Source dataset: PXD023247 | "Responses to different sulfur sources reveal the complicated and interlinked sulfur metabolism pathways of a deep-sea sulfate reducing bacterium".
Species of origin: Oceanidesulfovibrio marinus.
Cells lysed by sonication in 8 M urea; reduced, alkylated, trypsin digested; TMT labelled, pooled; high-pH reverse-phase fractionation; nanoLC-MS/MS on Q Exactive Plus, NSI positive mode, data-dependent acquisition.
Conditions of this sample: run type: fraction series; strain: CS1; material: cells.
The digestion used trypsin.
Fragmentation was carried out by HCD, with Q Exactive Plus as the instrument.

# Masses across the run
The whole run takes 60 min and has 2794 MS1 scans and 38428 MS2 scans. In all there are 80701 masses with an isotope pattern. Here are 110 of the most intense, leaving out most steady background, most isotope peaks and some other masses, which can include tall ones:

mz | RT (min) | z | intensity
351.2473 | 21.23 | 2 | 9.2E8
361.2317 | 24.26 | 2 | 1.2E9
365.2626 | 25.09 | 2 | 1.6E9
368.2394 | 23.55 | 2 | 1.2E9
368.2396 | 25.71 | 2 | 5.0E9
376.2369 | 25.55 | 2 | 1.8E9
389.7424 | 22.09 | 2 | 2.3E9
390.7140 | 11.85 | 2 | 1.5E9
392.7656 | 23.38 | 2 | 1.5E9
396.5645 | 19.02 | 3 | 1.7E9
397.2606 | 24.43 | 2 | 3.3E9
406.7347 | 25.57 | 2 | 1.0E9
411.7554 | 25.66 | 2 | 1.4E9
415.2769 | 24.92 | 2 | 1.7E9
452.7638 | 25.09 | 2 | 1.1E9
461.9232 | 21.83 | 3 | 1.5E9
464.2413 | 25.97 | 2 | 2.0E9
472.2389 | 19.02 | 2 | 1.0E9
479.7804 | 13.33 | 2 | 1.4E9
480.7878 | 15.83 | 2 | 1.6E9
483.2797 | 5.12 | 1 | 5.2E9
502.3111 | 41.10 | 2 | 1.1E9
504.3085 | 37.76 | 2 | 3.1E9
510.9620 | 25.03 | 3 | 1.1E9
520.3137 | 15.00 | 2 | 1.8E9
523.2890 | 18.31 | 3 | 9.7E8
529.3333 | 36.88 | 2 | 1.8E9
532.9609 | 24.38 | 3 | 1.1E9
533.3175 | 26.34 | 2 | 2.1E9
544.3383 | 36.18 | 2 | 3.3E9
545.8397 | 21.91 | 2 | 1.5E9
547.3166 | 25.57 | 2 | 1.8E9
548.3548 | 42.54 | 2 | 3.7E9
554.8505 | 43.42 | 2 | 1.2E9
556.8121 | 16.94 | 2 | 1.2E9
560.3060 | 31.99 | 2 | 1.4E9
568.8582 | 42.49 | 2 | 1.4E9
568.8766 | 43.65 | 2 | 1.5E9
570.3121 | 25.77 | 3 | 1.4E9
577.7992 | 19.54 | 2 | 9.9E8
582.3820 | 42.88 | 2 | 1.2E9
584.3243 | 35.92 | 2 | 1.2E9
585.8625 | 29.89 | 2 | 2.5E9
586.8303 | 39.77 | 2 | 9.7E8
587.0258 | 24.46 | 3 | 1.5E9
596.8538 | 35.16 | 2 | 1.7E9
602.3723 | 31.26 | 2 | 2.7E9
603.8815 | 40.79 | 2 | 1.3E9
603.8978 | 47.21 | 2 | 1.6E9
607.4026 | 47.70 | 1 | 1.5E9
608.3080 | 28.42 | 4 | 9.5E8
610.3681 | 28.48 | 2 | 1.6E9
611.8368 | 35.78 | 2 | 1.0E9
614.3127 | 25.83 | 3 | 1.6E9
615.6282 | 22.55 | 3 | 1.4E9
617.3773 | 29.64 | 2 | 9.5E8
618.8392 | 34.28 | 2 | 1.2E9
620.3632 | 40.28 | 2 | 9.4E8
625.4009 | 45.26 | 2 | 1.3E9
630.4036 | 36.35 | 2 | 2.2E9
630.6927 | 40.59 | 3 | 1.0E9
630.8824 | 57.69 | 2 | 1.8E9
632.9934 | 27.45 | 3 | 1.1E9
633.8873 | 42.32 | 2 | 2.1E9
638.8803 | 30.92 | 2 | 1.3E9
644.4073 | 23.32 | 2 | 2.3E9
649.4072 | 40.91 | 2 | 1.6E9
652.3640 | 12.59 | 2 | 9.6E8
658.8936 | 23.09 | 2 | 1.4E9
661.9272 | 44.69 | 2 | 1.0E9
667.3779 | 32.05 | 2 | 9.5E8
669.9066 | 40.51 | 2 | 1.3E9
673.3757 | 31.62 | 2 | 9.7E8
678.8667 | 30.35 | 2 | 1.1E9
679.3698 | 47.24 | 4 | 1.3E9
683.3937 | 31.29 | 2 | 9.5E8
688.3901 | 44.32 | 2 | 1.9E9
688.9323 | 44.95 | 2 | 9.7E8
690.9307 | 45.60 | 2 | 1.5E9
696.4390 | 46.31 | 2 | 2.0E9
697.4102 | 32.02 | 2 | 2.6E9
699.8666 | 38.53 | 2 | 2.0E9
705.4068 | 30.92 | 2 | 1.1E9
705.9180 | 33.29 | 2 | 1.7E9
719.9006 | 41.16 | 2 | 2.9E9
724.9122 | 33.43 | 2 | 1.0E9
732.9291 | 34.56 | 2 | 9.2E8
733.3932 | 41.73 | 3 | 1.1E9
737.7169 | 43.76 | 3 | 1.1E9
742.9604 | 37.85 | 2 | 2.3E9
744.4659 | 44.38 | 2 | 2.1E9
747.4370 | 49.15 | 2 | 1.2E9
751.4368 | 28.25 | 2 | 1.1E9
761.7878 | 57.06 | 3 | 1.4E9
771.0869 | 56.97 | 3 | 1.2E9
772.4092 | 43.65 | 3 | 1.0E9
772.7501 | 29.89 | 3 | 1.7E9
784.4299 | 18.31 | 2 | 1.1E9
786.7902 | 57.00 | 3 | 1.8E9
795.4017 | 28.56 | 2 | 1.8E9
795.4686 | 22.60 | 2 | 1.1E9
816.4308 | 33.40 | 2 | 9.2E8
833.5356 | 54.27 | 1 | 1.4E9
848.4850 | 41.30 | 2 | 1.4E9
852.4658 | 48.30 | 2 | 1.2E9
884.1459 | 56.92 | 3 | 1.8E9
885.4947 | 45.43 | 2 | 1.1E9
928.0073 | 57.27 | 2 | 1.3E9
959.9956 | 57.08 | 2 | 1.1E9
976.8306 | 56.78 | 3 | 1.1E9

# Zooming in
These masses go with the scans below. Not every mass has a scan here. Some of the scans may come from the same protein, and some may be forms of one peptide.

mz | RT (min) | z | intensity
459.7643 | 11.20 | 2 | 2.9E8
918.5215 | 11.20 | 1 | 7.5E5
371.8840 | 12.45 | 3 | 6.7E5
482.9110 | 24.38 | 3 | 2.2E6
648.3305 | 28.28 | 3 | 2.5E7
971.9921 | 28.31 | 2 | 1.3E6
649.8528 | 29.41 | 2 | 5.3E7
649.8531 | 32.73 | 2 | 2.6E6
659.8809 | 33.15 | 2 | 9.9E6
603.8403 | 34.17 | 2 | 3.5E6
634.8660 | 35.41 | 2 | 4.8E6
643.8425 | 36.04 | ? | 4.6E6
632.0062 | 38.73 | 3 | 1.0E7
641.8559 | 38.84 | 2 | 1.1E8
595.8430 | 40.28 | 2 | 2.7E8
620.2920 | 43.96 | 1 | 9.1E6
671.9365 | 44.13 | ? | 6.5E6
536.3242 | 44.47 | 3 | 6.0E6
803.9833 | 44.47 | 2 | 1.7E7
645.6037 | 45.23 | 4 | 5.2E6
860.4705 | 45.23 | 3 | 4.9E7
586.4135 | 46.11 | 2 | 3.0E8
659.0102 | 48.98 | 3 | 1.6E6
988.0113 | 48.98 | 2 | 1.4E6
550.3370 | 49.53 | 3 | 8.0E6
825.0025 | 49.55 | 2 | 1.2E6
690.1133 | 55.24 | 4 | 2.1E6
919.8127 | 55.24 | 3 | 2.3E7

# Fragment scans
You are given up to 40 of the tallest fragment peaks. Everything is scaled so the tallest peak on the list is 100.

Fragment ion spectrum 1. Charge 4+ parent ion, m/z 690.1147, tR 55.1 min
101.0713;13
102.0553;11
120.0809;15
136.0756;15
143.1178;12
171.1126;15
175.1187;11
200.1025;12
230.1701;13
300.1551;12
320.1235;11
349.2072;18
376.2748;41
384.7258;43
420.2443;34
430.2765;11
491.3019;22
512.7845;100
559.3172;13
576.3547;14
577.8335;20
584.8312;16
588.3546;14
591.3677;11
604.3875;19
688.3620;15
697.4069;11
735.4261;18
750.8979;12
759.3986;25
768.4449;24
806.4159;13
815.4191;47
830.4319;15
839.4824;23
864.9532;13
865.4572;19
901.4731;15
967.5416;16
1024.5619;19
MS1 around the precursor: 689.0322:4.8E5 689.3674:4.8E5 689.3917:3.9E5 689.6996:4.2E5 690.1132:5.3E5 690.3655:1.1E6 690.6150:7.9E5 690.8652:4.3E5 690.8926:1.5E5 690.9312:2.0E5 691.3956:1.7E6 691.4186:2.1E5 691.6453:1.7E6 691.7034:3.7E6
Ranked matches:
* [TMT6plex]-SLFTILDHENTEVQAAAEEALAR (probable, 90%)
Fragment ions: [(101.0713, "Q immonium"), (102.0553, "E immonium"), (120.0809, "F immonium"), (175.1187, "y_1"), (230.1701, "cleaved tag"), (430.2765, "y_4"), (559.3172, "y_5"), (688.3620, "y_6"), (750.8979, "b_11++"), (759.3986, "y_7"), (806.4159, "b_12-H2O++"), (815.4191, "b_12++"), (830.4319, "y_8"), (864.9532, "b_13++"), (865.4572, "b_13++ 13C"), (901.4731, "y_9")]

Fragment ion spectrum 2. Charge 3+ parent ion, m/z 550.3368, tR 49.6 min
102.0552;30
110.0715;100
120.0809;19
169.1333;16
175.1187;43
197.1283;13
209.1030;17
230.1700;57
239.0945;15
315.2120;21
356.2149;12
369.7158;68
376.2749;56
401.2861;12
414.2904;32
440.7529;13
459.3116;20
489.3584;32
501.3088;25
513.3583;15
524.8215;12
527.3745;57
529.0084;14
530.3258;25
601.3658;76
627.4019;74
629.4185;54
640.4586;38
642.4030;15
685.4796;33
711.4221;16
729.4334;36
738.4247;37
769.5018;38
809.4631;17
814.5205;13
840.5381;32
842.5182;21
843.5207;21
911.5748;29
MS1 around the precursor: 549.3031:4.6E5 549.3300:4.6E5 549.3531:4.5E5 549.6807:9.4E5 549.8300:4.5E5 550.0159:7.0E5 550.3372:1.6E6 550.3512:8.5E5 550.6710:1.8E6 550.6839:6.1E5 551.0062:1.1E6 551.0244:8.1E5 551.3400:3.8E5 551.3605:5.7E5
Ranked matches:
* [TMT6plex]-IALLEAAHAELLR (confident, 99%)
Fragment ions: [(102.0552, "E immonium"), (110.0715, "H immonium"), (175.1187, "y_1"), (209.1030, "int(AH)"), (230.1700, "cleaved tag"), (356.2149, "int(LLE)"), (369.7158, "y_6++"), (401.2861, "y_3"), (414.2904, "b_2"), (440.7529, "y_8++"), (524.8215, "b_8++"), (527.3745, "b_3"), (530.3258, "y_4"), (601.3658, "y_5"), (640.4586, "b_4"), (738.4247, "y_6"), (769.5018, "b_5"), (809.4631, "y_7"), (840.5381, "b_6"), (911.5748, "b_7")]

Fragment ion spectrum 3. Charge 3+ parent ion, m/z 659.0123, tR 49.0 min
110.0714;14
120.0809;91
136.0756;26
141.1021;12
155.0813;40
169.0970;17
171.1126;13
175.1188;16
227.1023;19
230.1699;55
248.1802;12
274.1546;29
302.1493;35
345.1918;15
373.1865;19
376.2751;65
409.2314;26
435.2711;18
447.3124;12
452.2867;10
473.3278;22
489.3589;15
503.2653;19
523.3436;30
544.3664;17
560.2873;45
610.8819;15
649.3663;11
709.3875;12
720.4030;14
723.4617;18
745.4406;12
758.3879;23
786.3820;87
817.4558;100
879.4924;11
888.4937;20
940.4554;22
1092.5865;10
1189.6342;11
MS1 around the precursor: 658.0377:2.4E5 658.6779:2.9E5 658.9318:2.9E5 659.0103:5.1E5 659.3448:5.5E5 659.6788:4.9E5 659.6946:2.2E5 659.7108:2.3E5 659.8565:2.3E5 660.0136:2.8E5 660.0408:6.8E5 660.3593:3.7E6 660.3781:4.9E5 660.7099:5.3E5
Ranked matches:
* [TMT6plex]-SGEGPEPGFAPAVDIFR (confident, 99%)
Fragment ions: [(120.0809, "F immonium"), (141.1021, "int(AP-CO)"), (155.0813, "int(GP)"), (169.0970, "int(AP)"), (171.1126, "int(AV)"), (175.1188, "y_1"), (227.1023, "int(PE)"), (230.1699, "cleaved tag"), (302.1493, "int(PGF)"), (373.1865, "int(PGFA)"), (409.2314, "y_7++"), (435.2711, "y_3"), (503.2653, "b_3"), (560.2873, "b_4"), (649.3663, "y_5"), (720.4030, "y_6"), (758.3879, "a_6"), (786.3820, "b_6"), (817.4558, "y_7"), (888.4937, "y_8"), (940.4554, "b_8"), (1092.5865, "y_10"), (1189.6342, "y_11")]

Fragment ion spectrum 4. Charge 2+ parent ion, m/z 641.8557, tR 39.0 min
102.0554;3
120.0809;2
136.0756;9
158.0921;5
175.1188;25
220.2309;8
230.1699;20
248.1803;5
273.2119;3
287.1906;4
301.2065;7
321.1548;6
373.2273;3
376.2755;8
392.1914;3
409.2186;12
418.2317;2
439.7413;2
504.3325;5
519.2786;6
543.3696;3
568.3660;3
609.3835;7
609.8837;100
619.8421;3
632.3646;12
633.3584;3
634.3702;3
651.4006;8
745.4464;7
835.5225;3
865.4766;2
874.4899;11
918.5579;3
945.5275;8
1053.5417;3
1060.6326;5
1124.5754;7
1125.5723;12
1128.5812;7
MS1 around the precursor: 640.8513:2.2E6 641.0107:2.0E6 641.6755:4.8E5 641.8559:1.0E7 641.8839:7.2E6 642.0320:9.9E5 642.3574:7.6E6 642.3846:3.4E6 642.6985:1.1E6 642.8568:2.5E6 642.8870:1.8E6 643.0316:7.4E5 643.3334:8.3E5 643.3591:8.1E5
Ranked matches:
* [TMT6plex]-GMTILEAYR (confident, 99%)
Fragment ions: [(102.0554, "E immonium"), (136.0756, "Y immonium"), (158.0921, "y_1-NH3"), (175.1188, "y_1"), (230.1699, "cleaved tag"), (287.1906, "b_1"), (321.1548, "y_2-NH3"), (392.1914, "y_3-NH3"), (409.2186, "y_3"), (418.2317, "b_2"), (519.2786, "b_3"), (632.3646, "b_4"), (745.4464, "b_5"), (865.4766, "y_7"), (874.4899, "b_6"), (945.5275, "b_7")]

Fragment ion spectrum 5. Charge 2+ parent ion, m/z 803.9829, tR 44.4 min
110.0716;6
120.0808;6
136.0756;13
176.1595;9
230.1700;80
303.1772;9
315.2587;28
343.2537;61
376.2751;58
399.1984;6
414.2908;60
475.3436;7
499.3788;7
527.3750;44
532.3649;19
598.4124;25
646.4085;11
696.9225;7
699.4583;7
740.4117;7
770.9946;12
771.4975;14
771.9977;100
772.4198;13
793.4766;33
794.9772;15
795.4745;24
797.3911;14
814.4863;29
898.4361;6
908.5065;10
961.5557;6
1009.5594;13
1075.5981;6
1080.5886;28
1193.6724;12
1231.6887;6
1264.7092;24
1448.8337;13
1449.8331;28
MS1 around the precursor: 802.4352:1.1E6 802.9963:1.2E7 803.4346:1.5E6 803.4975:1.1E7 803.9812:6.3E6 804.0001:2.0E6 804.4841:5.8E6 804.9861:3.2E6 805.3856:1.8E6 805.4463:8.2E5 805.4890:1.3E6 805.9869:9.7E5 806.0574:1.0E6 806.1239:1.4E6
Ranked matches:
* [TMT6plex]-IAIATDFNGVK[TMT6plex] (confident, 99%)
Fragment ions: [(120.0808, "F immonium"), (230.1700, "cleaved tag"), (315.2587, "a_1"), (343.2537, "b_1"), (376.2751, "y_1"), (414.2908, "b_2"), (475.3436, "y_2"), (499.3788, "a_3"), (527.3750, "b_3"), (532.3649, "y_3"), (598.4124, "b_4"), (646.4085, "y_4"), (699.4583, "b_5"), (793.4766, "y_5"), (794.9772, "prec-H2O++"), (795.4745, "prec-NH3++"), (814.4863, "b_6"), (908.5065, "y_6"), (961.5557, "b_7"), (1009.5594, "y_7"), (1075.5981, "b_8"), (1080.5886, "y_8"), (1193.6724, "y_9"), (1231.6887, "b_10"), (1264.7092, "y_10")]

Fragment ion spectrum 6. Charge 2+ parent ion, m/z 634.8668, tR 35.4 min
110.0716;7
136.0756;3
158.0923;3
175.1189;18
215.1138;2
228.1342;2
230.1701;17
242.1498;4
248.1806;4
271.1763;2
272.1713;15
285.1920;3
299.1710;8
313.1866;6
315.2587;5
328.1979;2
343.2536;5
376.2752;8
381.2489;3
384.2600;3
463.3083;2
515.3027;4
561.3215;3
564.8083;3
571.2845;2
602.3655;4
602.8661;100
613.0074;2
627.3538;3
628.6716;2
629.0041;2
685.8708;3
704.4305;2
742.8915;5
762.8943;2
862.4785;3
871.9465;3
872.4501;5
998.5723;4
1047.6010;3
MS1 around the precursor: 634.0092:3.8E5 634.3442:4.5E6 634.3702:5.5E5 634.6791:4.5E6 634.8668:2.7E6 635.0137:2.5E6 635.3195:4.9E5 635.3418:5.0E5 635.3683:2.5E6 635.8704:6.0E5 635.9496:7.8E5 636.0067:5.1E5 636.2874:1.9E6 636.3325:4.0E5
Ranked matches:
* [TMT6plex]-LM[Oxidation]ATYVLGR (probable, 90%)
Fragment ions: [(136.0756, "Y immonium"), (158.0923, "y_1-NH3"), (175.1189, "y_1"), (215.1138, "y_2-NH3"), (230.1701, "cleaved tag"), (315.2587, "a_1"), (328.1979, "y_3-NH3"), (343.2536, "b_1"), (561.3215, "b_3"), (602.8661, "prec-CH4SO++"), (862.4785, "y_8-CH4SO")]

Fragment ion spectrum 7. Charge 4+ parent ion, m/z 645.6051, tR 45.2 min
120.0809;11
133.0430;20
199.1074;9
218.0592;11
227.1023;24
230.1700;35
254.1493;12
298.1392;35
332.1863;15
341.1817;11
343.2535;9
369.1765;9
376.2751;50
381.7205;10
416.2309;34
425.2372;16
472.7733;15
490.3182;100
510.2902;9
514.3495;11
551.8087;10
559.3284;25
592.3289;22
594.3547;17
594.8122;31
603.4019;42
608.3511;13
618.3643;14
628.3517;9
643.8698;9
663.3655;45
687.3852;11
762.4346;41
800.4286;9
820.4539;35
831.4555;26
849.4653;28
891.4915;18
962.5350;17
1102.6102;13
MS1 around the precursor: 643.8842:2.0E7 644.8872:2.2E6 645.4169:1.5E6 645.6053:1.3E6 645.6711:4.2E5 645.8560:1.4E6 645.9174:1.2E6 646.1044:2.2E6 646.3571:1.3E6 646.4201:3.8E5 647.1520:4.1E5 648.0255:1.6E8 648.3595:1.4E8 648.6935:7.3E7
Ranked matches:
* [TMT6plex]-YQAAVSLGTIASPEAAGC[Carbamidomethyl]LNK[TMT6plex] (confident, 99%)
Fragment ions: [(133.0430, "C(cam) immonium"), (199.1074, "int(PE-CO)"), (218.0592, "int(GC[Carbamidomethyl])"), (227.1023, "int(PE)"), (230.1700, "cleaved tag"), (298.1392, "int(PEA)"), (369.1765, "int(PEAA)"), (376.2751, "y_1"), (490.3182, "y_2"), (592.3289, "b_3"), (594.8122, "y_9++"), (603.4019, "y_3"), (663.3655, "b_4"), (762.4346, "b_5"), (800.4286, "y_14-H2O++"), (820.4539, "y_5"), (831.4555, "b_6-H2O"), (849.4653, "b_6"), (891.4915, "y_6"), (1102.6102, "b_9-H2O")]

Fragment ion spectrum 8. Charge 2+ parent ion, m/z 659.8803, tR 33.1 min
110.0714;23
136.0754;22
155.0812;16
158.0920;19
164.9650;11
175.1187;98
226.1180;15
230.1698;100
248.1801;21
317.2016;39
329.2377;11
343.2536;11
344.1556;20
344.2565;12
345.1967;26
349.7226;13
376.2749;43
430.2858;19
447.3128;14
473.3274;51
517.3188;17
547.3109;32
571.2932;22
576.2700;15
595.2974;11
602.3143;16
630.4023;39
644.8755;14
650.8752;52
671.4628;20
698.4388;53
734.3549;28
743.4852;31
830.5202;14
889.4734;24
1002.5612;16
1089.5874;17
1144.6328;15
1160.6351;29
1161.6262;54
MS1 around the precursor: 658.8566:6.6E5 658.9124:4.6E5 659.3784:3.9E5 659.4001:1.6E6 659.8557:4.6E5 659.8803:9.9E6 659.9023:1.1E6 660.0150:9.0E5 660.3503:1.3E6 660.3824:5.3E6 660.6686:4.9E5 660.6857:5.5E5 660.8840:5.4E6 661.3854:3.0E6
Ranked matches:
* [TMT6plex]-SLSLLSQGER (confident, 99%)
Fragment ions: [(158.0920, "y_1-NH3"), (175.1187, "y_1"), (230.1698, "cleaved tag"), (317.2016, "b_1"), (344.1556, "y_3-NH3"), (430.2858, "b_2"), (517.3188, "b_3"), (576.2700, "y_5"), (630.4023, "b_4"), (650.8752, "prec-H2O++"), (743.4852, "b_5"), (830.5202, "b_6"), (889.4734, "y_8"), (1002.5612, "y_9"), (1144.6328, "b_9")]

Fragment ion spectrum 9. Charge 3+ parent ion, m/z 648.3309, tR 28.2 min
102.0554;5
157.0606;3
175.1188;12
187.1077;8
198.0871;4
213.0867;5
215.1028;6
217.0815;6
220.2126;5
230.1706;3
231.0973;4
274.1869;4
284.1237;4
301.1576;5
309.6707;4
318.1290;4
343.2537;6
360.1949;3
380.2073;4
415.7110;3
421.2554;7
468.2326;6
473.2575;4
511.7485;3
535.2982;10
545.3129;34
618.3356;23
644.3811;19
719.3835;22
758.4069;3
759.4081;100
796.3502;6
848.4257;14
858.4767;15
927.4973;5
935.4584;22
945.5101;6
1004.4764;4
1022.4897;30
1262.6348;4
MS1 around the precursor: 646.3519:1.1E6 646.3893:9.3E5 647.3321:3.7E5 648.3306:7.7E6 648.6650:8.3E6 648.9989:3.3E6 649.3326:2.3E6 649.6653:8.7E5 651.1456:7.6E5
Ranked matches:
* [TMT6plex]-ISDVDVSQEMTSFVR with an M+1 precursor (probable, 90%)
Fragment ions: [(102.0554, "E immonium"), (175.1188, "y_1"), (187.1077, "int(VS)"), (215.1028, "int(DV)"), (230.1706, "cleaved tag"), (274.1869, "y_2"), (343.2537, "b_1"), (421.2554, "y_3"), (545.3129, "b_3"), (644.3811, "b_4"), (759.4081, "b_5"), (858.4767, "b_6"), (927.4973, "b_7-H2O"), (945.5101, "b_7")]

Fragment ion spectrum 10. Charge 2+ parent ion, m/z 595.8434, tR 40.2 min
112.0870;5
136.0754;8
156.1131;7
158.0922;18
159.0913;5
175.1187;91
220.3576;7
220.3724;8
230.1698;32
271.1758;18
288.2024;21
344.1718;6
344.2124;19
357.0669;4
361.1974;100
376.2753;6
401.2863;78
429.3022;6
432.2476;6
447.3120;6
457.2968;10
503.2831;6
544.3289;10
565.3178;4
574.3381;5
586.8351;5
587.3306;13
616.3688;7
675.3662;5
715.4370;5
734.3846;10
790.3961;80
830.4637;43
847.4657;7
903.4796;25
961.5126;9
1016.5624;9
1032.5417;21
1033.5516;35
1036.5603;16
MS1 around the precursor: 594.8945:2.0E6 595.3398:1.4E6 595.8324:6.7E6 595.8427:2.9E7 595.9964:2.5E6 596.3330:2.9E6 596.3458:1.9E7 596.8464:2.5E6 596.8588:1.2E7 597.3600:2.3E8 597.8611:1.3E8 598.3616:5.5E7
Ranked matches:
* [TMT6plex]-NLSMDILR (confident, 99%)
Fragment ions: [(112.0870, "R-NH3 immonium"), (158.0922, "y_1-NH3"), (175.1187, "y_1"), (230.1698, "cleaved tag"), (271.1758, "y_2-NH3"), (288.2024, "y_2"), (344.2124, "b_1"), (401.2863, "y_3"), (429.3022, "a_2"), (457.2968, "b_2"), (544.3289, "b_3"), (586.8351, "prec-H2O++"), (587.3306, "prec-NH3++"), (675.3662, "b_4"), (734.3846, "y_6"), (790.3961, "b_5"), (847.4657, "y_7"), (903.4796, "b_6"), (1016.5624, "b_7")]

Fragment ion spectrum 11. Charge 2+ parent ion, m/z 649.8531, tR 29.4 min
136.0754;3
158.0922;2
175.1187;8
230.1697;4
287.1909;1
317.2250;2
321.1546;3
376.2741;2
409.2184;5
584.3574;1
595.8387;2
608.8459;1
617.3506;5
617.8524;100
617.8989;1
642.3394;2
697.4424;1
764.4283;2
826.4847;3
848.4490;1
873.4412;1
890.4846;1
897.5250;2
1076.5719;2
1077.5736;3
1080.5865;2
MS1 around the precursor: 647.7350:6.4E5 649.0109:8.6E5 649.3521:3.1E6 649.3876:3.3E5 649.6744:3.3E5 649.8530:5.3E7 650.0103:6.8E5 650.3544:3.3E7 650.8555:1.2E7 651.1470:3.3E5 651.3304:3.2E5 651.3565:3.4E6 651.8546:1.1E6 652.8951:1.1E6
Against scan 4, this peptide measures about 15.99 Da heavier. Recurring here: scan 4's b_1, y_1 and y_3. Moved by the same mass: scan 4's b_6 to 890.4846.
Ranked matches:
* [TMT6plex]-GM[Oxidation]TILEAYR (confident, 99%)
Fragment ions: [(136.0754, "Y immonium"), (158.0922, "y_1-NH3"), (175.1187, "y_1"), (230.1697, "cleaved tag"), (287.1909, "b_1"), (321.1546, "y_2-NH3"), (409.2184, "y_3"), (584.3574, "b_4-CH4SO"), (617.8524, "prec-CH4SO++"), (697.4424, "b_5-CH4SO"), (764.4283, "y_6"), (826.4847, "b_6-CH4SO"), (848.4490, "y_7-NH3"), (890.4846, "b_6"), (897.5250, "b_7-CH4SO")]

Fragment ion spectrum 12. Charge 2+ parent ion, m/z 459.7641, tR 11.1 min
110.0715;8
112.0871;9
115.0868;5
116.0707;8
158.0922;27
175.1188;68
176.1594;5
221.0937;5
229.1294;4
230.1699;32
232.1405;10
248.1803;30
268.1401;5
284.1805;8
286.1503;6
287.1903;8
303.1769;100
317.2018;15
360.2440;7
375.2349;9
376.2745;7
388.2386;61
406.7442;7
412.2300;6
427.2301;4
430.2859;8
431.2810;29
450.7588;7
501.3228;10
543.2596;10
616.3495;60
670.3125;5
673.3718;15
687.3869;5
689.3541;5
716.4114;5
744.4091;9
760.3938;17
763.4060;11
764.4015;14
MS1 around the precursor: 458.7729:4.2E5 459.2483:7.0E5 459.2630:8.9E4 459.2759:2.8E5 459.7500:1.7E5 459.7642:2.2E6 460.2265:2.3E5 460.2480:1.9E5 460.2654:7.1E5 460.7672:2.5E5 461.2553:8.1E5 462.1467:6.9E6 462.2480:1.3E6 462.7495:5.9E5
Ranked matches:
* [TMT6plex]-SLADGAR (confident, 99%)
Fragment ions: [(112.0871, "R-NH3 immonium"), (158.0922, "y_1-NH3"), (175.1188, "y_1"), (229.1294, "y_2-NH3"), (230.1699, "cleaved tag"), (286.1503, "y_3-NH3"), (303.1769, "y_3"), (317.2018, "b_1"), (430.2859, "b_2"), (450.7588, "prec-H2O++"), (501.3228, "b_3"), (616.3495, "b_4"), (673.3718, "b_5"), (716.4114, "a_6"), (744.4091, "b_6")]

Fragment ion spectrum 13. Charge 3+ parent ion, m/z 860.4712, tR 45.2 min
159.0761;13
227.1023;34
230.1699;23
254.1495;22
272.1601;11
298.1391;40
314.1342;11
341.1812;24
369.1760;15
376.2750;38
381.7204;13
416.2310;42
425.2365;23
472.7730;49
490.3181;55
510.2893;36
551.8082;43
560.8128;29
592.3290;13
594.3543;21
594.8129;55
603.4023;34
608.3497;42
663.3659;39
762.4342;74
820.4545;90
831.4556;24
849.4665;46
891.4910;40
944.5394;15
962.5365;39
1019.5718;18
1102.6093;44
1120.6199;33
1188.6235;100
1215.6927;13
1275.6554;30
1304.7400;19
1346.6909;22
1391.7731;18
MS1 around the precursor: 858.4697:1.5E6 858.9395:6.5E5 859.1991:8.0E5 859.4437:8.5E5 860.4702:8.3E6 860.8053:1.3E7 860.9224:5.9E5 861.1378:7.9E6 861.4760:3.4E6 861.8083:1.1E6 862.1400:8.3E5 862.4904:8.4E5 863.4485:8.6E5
The same neutral mass as scan 7, at another charge and at about the same time. Shared peaks include that scan's b_5, b_6, y_1, y_2, y_3, y_5, y_6 and y_9++.
Ranked matches:
* [TMT6plex]-YQAAVSLGTIASPEAAGC[Carbamidomethyl]LNK[TMT6plex] (confident, 99%)
Fragment ions: [(159.0761, "int(GT)"), (227.1023, "int(PE)"), (230.1699, "cleaved tag"), (254.1495, "int(LGT-H2O)"), (272.1601, "int(LGT)"), (298.1391, "int(PEA)"), (314.1342, "int(SPE)"), (369.1760, "int(PEAA)"), (376.2750, "y_1"), (490.3181, "y_2"), (592.3290, "b_3"), (594.8129, "y_9++"), (603.4023, "y_3"), (663.3659, "b_4"), (762.4342, "b_5"), (820.4545, "y_5"), (831.4556, "b_6-H2O"), (849.4665, "b_6"), (891.4910, "y_6"), (944.5394, "b_7-H2O"), (1019.5718, "b_8"), (1102.6093, "b_9-H2O"), (1120.6199, "b_9"), (1188.6235, "y_9"), (1215.6927, "b_10-H2O"), (1275.6554, "y_10"), (1304.7400, "b_11"), (1346.6909, "y_11"), (1391.7731, "b_12")]

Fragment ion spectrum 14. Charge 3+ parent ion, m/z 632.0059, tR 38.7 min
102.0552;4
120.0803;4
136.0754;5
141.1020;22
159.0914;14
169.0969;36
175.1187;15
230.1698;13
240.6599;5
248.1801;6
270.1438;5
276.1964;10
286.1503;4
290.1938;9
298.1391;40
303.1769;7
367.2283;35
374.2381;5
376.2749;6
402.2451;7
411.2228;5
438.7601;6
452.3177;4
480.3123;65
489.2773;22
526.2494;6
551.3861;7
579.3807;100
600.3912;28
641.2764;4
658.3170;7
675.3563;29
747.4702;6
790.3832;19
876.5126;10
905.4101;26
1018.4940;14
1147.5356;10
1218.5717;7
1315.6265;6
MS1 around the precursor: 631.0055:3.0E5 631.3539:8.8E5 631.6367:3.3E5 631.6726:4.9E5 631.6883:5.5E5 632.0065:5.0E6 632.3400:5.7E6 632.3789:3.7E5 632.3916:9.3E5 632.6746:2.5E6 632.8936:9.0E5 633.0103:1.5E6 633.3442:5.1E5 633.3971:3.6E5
Ranked matches:
* [TMT6plex]-HLVPAELDDWSVQR (confident, 99%)
Fragment ions: [(102.0552, "E immonium"), (141.1020, "int(PA-CO)"), (159.0914, "W immonium"), (169.0969, "int(PA)"), (175.1187, "y_1"), (230.1698, "cleaved tag"), (240.6599, "b_2++"), (286.1503, "y_2-NH3"), (290.1938, "b_3++"), (298.1391, "int(PAE)"), (303.1769, "y_2"), (367.2283, "b_1"), (374.2381, "b_5++"), (402.2451, "y_3"), (411.2228, "int(PAEL)"), (438.7601, "b_6++"), (452.3177, "a_2"), (480.3123, "b_2"), (489.2773, "y_4"), (526.2494, "int(PAELD)"), (551.3861, "a_3"), (579.3807, "b_3"), (641.2764, "int(PAELDD)"), (658.3170, "y_11++"), (675.3563, "y_5"), (747.4702, "b_5"), (790.3832, "y_6"), (876.5126, "b_6"), (905.4101, "y_7"), (1018.4940, "y_8"), (1147.5356, "y_9"), (1218.5717, "y_10"), (1315.6265, "y_11")]

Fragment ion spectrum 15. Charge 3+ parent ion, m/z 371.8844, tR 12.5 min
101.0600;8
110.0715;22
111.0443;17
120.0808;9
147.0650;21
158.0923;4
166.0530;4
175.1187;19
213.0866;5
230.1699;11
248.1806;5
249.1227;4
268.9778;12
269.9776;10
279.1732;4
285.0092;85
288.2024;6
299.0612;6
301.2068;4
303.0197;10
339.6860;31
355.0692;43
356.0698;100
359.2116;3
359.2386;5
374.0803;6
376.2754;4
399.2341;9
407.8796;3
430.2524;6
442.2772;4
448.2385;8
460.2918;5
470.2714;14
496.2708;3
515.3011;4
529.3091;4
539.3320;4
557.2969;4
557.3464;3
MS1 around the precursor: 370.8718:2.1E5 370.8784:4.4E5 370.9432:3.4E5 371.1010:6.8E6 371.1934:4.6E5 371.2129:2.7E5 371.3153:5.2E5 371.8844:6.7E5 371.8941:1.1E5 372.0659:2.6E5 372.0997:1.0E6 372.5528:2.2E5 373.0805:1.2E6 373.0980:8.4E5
Ranked matches:
* RLEASPTALR (confident, 99%)
Fragment ions: [(158.0923, "y_1-NH3"), (175.1187, "y_1"), (279.1732, "y_5++"), (288.2024, "y_2"), (359.2386, "y_3"), (399.2341, "b_3"), (442.2772, "y_4-H2O"), (460.2918, "y_4"), (470.2714, "b_4"), (539.3320, "y_5-H2O")]

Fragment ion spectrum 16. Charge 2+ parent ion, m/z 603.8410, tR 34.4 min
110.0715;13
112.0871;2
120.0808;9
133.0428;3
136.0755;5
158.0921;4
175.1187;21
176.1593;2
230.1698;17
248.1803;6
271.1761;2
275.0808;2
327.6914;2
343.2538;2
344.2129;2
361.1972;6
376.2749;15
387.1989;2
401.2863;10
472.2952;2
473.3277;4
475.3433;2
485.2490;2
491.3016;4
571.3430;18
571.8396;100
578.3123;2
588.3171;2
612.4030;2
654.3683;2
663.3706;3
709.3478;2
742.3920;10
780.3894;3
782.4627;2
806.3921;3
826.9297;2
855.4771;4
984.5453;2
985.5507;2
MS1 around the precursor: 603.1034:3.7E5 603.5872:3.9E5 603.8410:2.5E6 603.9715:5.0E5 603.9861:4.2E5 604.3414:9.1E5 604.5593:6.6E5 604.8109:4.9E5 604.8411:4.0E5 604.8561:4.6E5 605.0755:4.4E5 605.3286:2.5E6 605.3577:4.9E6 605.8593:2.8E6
Relative to scan 10, this peptide measures about 16.00 Da heavier. Shared peaks include scan 10's b_1, y_1 and y_3. Shifted by that mass: that scan's b_5 to 806.3921.
Ranked matches:
* [TMT6plex]-NLSM[Oxidation]DILR (probable, 90%)
Fragment ions: [(112.0871, "R-NH3 immonium"), (158.0921, "y_1-NH3"), (175.1187, "y_1"), (230.1698, "cleaved tag"), (271.1761, "y_2-NH3"), (344.2129, "b_1"), (401.2863, "y_3"), (571.8396, "prec-CH4SO++"), (742.3920, "b_5-CH4SO"), (806.3921, "b_5"), (855.4771, "b_6-CH4SO")]

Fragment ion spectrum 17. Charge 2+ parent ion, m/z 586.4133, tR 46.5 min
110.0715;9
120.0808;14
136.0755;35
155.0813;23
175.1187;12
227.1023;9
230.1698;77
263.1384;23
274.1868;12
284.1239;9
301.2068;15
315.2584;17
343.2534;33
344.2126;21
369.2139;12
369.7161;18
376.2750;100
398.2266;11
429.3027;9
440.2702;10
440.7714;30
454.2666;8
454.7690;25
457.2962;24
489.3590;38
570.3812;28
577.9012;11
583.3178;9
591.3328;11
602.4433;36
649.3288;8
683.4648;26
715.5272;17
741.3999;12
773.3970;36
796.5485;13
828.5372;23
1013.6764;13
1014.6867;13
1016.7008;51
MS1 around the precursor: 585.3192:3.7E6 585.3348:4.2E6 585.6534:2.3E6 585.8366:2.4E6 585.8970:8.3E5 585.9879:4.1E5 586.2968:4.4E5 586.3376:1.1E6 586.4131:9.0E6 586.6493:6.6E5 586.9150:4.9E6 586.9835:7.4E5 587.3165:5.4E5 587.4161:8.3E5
Ranked matches:
* [TMT6plex]-GGLLLLK[TMT6plex] (possible, 50%)
* [TMT6plex]-AVGLLLK[TMT6plex] (unlikely, 15%)
Fragment ions for the leading candidate: [(230.1698, "cleaved tag"), (344.2126, "b_2"), (376.2750, "y_1"), (429.3027, "a_3"), (457.2962, "b_3"), (489.3590, "y_2"), (570.3812, "b_4"), (577.9012, "prec-NH3++"), (602.4433, "y_3"), (683.4648, "b_5"), (715.5272, "y_4"), (796.5485, "b_6")]

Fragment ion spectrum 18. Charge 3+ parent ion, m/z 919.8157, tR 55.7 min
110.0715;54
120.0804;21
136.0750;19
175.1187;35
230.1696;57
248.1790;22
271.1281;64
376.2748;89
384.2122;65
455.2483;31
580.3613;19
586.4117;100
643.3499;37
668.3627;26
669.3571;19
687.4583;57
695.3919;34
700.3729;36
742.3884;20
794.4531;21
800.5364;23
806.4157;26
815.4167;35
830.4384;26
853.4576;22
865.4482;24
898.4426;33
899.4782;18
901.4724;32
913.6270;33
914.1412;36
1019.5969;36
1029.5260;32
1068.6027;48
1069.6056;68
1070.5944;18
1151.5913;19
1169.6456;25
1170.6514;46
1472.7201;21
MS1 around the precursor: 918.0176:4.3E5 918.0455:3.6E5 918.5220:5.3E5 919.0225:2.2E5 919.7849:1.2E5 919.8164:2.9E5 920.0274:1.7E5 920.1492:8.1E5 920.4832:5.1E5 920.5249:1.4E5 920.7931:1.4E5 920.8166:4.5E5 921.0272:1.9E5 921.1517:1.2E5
The same neutral mass as scan 1, in a different charge state. The peaks in common include that scan's b_12++, y_1, y_8 and y_9.
Ranked matches:
* [TMT6plex]-SLFTILDHENTEVQAAAEEALAR (probable, 90%)
Fragment ions: [(110.0715, "H immonium"), (120.0804, "F immonium"), (175.1187, "y_1"), (230.1696, "cleaved tag"), (643.3499, "b_9++"), (700.3729, "b_10++"), (742.3884, "b_11-NH3++"), (806.4157, "b_12-H2O++"), (815.4167, "b_12++"), (830.4384, "y_8"), (901.4724, "y_9"), (914.1412, "prec-NH3+++"), (1019.5969, "b_7"), (1029.5260, "y_10"), (1472.7201, "y_14")]

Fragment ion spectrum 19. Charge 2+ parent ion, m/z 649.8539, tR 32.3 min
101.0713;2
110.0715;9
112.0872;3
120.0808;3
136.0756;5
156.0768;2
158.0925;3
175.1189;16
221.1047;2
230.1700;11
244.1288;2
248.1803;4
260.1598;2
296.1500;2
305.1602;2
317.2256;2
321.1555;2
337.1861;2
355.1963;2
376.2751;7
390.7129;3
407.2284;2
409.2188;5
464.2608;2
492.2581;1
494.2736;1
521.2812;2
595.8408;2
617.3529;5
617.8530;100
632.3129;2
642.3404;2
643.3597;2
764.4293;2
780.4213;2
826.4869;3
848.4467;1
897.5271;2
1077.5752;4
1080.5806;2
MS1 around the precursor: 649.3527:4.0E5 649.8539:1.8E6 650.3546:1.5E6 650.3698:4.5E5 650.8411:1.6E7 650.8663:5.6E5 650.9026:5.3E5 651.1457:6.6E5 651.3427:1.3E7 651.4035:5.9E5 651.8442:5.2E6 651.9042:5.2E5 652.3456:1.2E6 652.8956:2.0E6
The same precursor as scan 11, but 3 min later. Recurring here: scan 11's y_1, y_3 and y_6.
Ranked matches:
* [TMT6plex]-GM[Oxidation]TILEAYR (probable, 90%)
Fragment ions: [(112.0872, "R-NH3 immonium"), (136.0756, "Y immonium"), (158.0925, "y_1-NH3"), (175.1189, "y_1"), (230.1700, "cleaved tag"), (321.1555, "y_2-NH3"), (409.2188, "y_3"), (617.8530, "prec-CH4SO++"), (764.4293, "y_6"), (826.4869, "b_6-CH4SO"), (848.4467, "y_7-NH3"), (897.5271, "b_7-CH4SO")]

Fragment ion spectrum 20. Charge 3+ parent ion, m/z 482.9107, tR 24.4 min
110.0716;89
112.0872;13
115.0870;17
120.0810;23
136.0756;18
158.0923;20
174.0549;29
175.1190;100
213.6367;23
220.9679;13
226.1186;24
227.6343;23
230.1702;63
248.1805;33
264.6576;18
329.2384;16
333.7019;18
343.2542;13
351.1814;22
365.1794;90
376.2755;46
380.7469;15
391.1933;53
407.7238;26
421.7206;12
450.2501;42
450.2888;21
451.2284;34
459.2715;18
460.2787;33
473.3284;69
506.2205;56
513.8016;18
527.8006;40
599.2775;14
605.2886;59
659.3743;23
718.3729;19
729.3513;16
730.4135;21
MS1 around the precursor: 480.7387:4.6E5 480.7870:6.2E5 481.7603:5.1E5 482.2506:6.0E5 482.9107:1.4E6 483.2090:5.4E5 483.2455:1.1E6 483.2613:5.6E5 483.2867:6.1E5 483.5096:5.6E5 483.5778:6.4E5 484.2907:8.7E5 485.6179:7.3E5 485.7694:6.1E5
Ranked matches: no peptide assigned

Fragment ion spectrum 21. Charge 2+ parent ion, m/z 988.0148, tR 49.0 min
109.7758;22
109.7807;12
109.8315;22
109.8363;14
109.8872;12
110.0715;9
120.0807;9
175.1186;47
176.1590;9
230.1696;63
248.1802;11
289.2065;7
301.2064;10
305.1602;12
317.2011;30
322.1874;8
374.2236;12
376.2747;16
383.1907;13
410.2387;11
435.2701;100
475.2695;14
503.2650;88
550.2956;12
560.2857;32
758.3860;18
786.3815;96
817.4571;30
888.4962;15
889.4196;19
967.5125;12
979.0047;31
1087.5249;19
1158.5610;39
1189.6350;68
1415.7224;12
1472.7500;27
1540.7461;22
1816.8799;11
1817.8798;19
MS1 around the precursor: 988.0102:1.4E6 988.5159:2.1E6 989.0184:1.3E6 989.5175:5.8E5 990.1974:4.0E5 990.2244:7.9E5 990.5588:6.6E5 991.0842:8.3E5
The same neutral mass as scan 3, at another charge and at about the same time. Shared peaks include that scan's b_3, b_4, b_6, y_1, y_3, y_7, y_8 and y_11.
Ranked matches:
* [TMT6plex]-SGEGPEPGFAPAVDIFR (confident, 99%)
Fragment ions: [(120.0807, "F immonium"), (175.1186, "y_1"), (230.1696, "cleaved tag"), (289.2065, "a_1"), (305.1602, "y_2-NH3"), (317.2011, "b_1"), (322.1874, "y_2"), (374.2236, "b_2"), (383.1907, "int(PAVD)"), (435.2701, "y_3"), (475.2695, "a_3"), (503.2650, "b_3"), (550.2956, "y_4"), (560.2857, "b_4"), (758.3860, "a_6"), (786.3815, "b_6"), (817.4571, "y_7"), (888.4962, "y_8"), (979.0047, "prec-H2O++"), (1087.5249, "b_9"), (1158.5610, "b_10"), (1189.6350, "y_11"), (1415.7224, "y_13"), (1472.7500, "y_14"), (1540.7461, "b_14")]

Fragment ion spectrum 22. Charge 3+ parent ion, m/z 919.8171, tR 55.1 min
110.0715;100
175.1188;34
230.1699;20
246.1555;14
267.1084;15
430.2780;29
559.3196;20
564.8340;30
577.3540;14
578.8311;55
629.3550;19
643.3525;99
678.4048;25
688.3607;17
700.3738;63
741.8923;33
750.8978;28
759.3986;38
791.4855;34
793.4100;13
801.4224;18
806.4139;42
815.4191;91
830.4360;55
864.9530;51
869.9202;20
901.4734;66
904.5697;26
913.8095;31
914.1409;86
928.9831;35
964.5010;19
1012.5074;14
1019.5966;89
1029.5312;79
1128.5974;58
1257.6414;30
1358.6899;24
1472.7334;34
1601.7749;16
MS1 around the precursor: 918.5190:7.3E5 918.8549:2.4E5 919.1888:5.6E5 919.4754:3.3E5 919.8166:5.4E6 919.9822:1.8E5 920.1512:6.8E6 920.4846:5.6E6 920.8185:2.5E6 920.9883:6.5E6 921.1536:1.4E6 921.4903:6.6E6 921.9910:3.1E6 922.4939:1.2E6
Same neutral mass as scan 1, in a different charge state and at about the same time. The peaks in common include that scan's b_12++, b_13++, y_1, y_5, y_6, y_7, y_8 and y_9.
Ranked matches:
* [TMT6plex]-SLFTILDHENTEVQAAAEEALAR (confident, 99%)
Fragment ions: [(110.0715, "H immonium"), (175.1188, "y_1"), (230.1699, "cleaved tag"), (246.1555, "y_2"), (267.1084, "int(HE)"), (559.3196, "y_5"), (577.3540, "b_3"), (578.8311, "b_8++"), (643.3525, "b_9++"), (678.4048, "b_4"), (688.3607, "y_6"), (700.3738, "b_10++"), (741.8923, "b_11-H2O++"), (750.8978, "b_11++"), (759.3986, "y_7"), (791.4855, "b_5"), (806.4139, "b_12-H2O++"), (815.4191, "b_12++"), (830.4360, "y_8"), (864.9530, "b_13++"), (869.9202, "y_16++"), (901.4734, "y_9"), (904.5697, "b_6"), (913.8095, "prec-H2O+++"), (914.1409, "prec-NH3+++"), (928.9831, "b_14++"), (964.5010, "b_15++"), (1012.5074, "y_10-NH3"), (1019.5966, "b_7"), (1029.5312, "y_10"), (1128.5974, "y_11"), (1257.6414, "y_12"), (1358.6899, "y_13"), (1472.7334, "y_14"), (1601.7749, "y_15")]

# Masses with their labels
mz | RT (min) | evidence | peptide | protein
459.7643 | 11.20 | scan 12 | [TMT6plex]-SLADGAR | rplR
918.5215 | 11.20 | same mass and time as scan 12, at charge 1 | [TMT6plex]-SLADGAR | rplR
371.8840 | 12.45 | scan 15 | RLEASPTALR | HEAT repeat domain-containing protein (A0A6P1ZFV3)
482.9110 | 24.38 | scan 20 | unassigned | -
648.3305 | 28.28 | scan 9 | [TMT6plex]-ISDVDVSQEMTSFVR with an M+1 precursor | Flagellin (A0A6P1ZGJ6)
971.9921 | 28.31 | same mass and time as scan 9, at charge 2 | [TMT6plex]-ISDVDVSQEMTSFVR with an M+1 precursor | Flagellin (A0A6P1ZGJ6)
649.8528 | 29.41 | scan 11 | [TMT6plex]-GM[Oxidation]TILEAYR | HEAT repeat domain-containing protein (A0A6P1ZFV3)
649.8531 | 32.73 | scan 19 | [TMT6plex]-GM[Oxidation]TILEAYR | HEAT repeat domain-containing protein (A0A6P1ZFV3)
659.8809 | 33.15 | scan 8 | [TMT6plex]-SLSLLSQGER | HEAT repeat domain-containing protein (A0A6P1ZFV3)
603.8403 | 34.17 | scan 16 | [TMT6plex]-NLSM[Oxidation]DILR | HEAT repeat domain-containing protein (A0A6P1ZFV3)
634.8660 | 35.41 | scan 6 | [TMT6plex]-LM[Oxidation]ATYVLGR | HEAT repeat domain-containing protein (A0A6P1ZFV3)
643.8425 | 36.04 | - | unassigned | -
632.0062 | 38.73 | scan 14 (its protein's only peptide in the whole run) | [TMT6plex]-HLVPAELDDWSVQR | Uncharacterized protein (A0ABX6NA57) (rests on one peptide)
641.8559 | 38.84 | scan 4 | [TMT6plex]-GMTILEAYR | HEAT repeat domain-containing protein (A0A6P1ZFV3)
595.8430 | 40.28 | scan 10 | [TMT6plex]-NLSMDILR | HEAT repeat domain-containing protein (A0A6P1ZFV3)
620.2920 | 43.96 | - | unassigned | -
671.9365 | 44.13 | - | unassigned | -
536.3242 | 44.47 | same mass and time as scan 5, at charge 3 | [TMT6plex]-IAIATDFNGVK[TMT6plex] | Flagellin (A0A6P1ZLN9)
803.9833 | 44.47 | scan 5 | [TMT6plex]-IAIATDFNGVK[TMT6plex] | Flagellin (A0A6P1ZLN9)
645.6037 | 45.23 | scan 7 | [TMT6plex]-YQAAVSLGTIASPEAAGC[Carbamidomethyl]LNK[TMT6plex] | HEAT repeat domain-containing protein (A0A6P1ZFV3)
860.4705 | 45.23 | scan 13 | [TMT6plex]-YQAAVSLGTIASPEAAGC[Carbamidomethyl]LNK[TMT6plex] | HEAT repeat domain-containing protein (A0A6P1ZFV3)
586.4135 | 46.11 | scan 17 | [TMT6plex]-GGLLLLK[TMT6plex] (uncertain) | -
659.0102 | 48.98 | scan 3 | [TMT6plex]-SGEGPEPGFAPAVDIFR | histidine kinase (A0A6P1ZGL3)
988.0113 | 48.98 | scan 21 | [TMT6plex]-SGEGPEPGFAPAVDIFR | histidine kinase (A0A6P1ZGL3)
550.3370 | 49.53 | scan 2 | [TMT6plex]-IALLEAAHAELLR | histidine kinase (A0A6P1ZGL3)
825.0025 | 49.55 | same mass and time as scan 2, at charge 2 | [TMT6plex]-IALLEAAHAELLR | histidine kinase (A0A6P1ZGL3)
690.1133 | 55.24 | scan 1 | [TMT6plex]-SLFTILDHENTEVQAAAEEALAR | HEAT repeat domain-containing protein (A0A6P1ZFV3)
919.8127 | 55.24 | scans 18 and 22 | [TMT6plex]-SLFTILDHENTEVQAAAEEALAR | HEAT repeat domain-containing protein (A0A6P1ZFV3)

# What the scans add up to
- Scans 1, 4, 6, 7, 8, 10, 11, 13, 15, 16, 18, 19 and 22: 7 peptides of HEAT repeat domain-containing protein (DQK91_12870, A0A6P1ZFV3). These scans cover residues 82-89, 144-164, 226-235, 250-259, 341-349, 468-476 and 611-633 of its 639 residues.
- Scans 2, 3 and 21: 2 peptides of histidine kinase (DQK91_09425, A0A6P1ZGL3). These scans cover residues 119-131 and 349-365 of its 652 residues.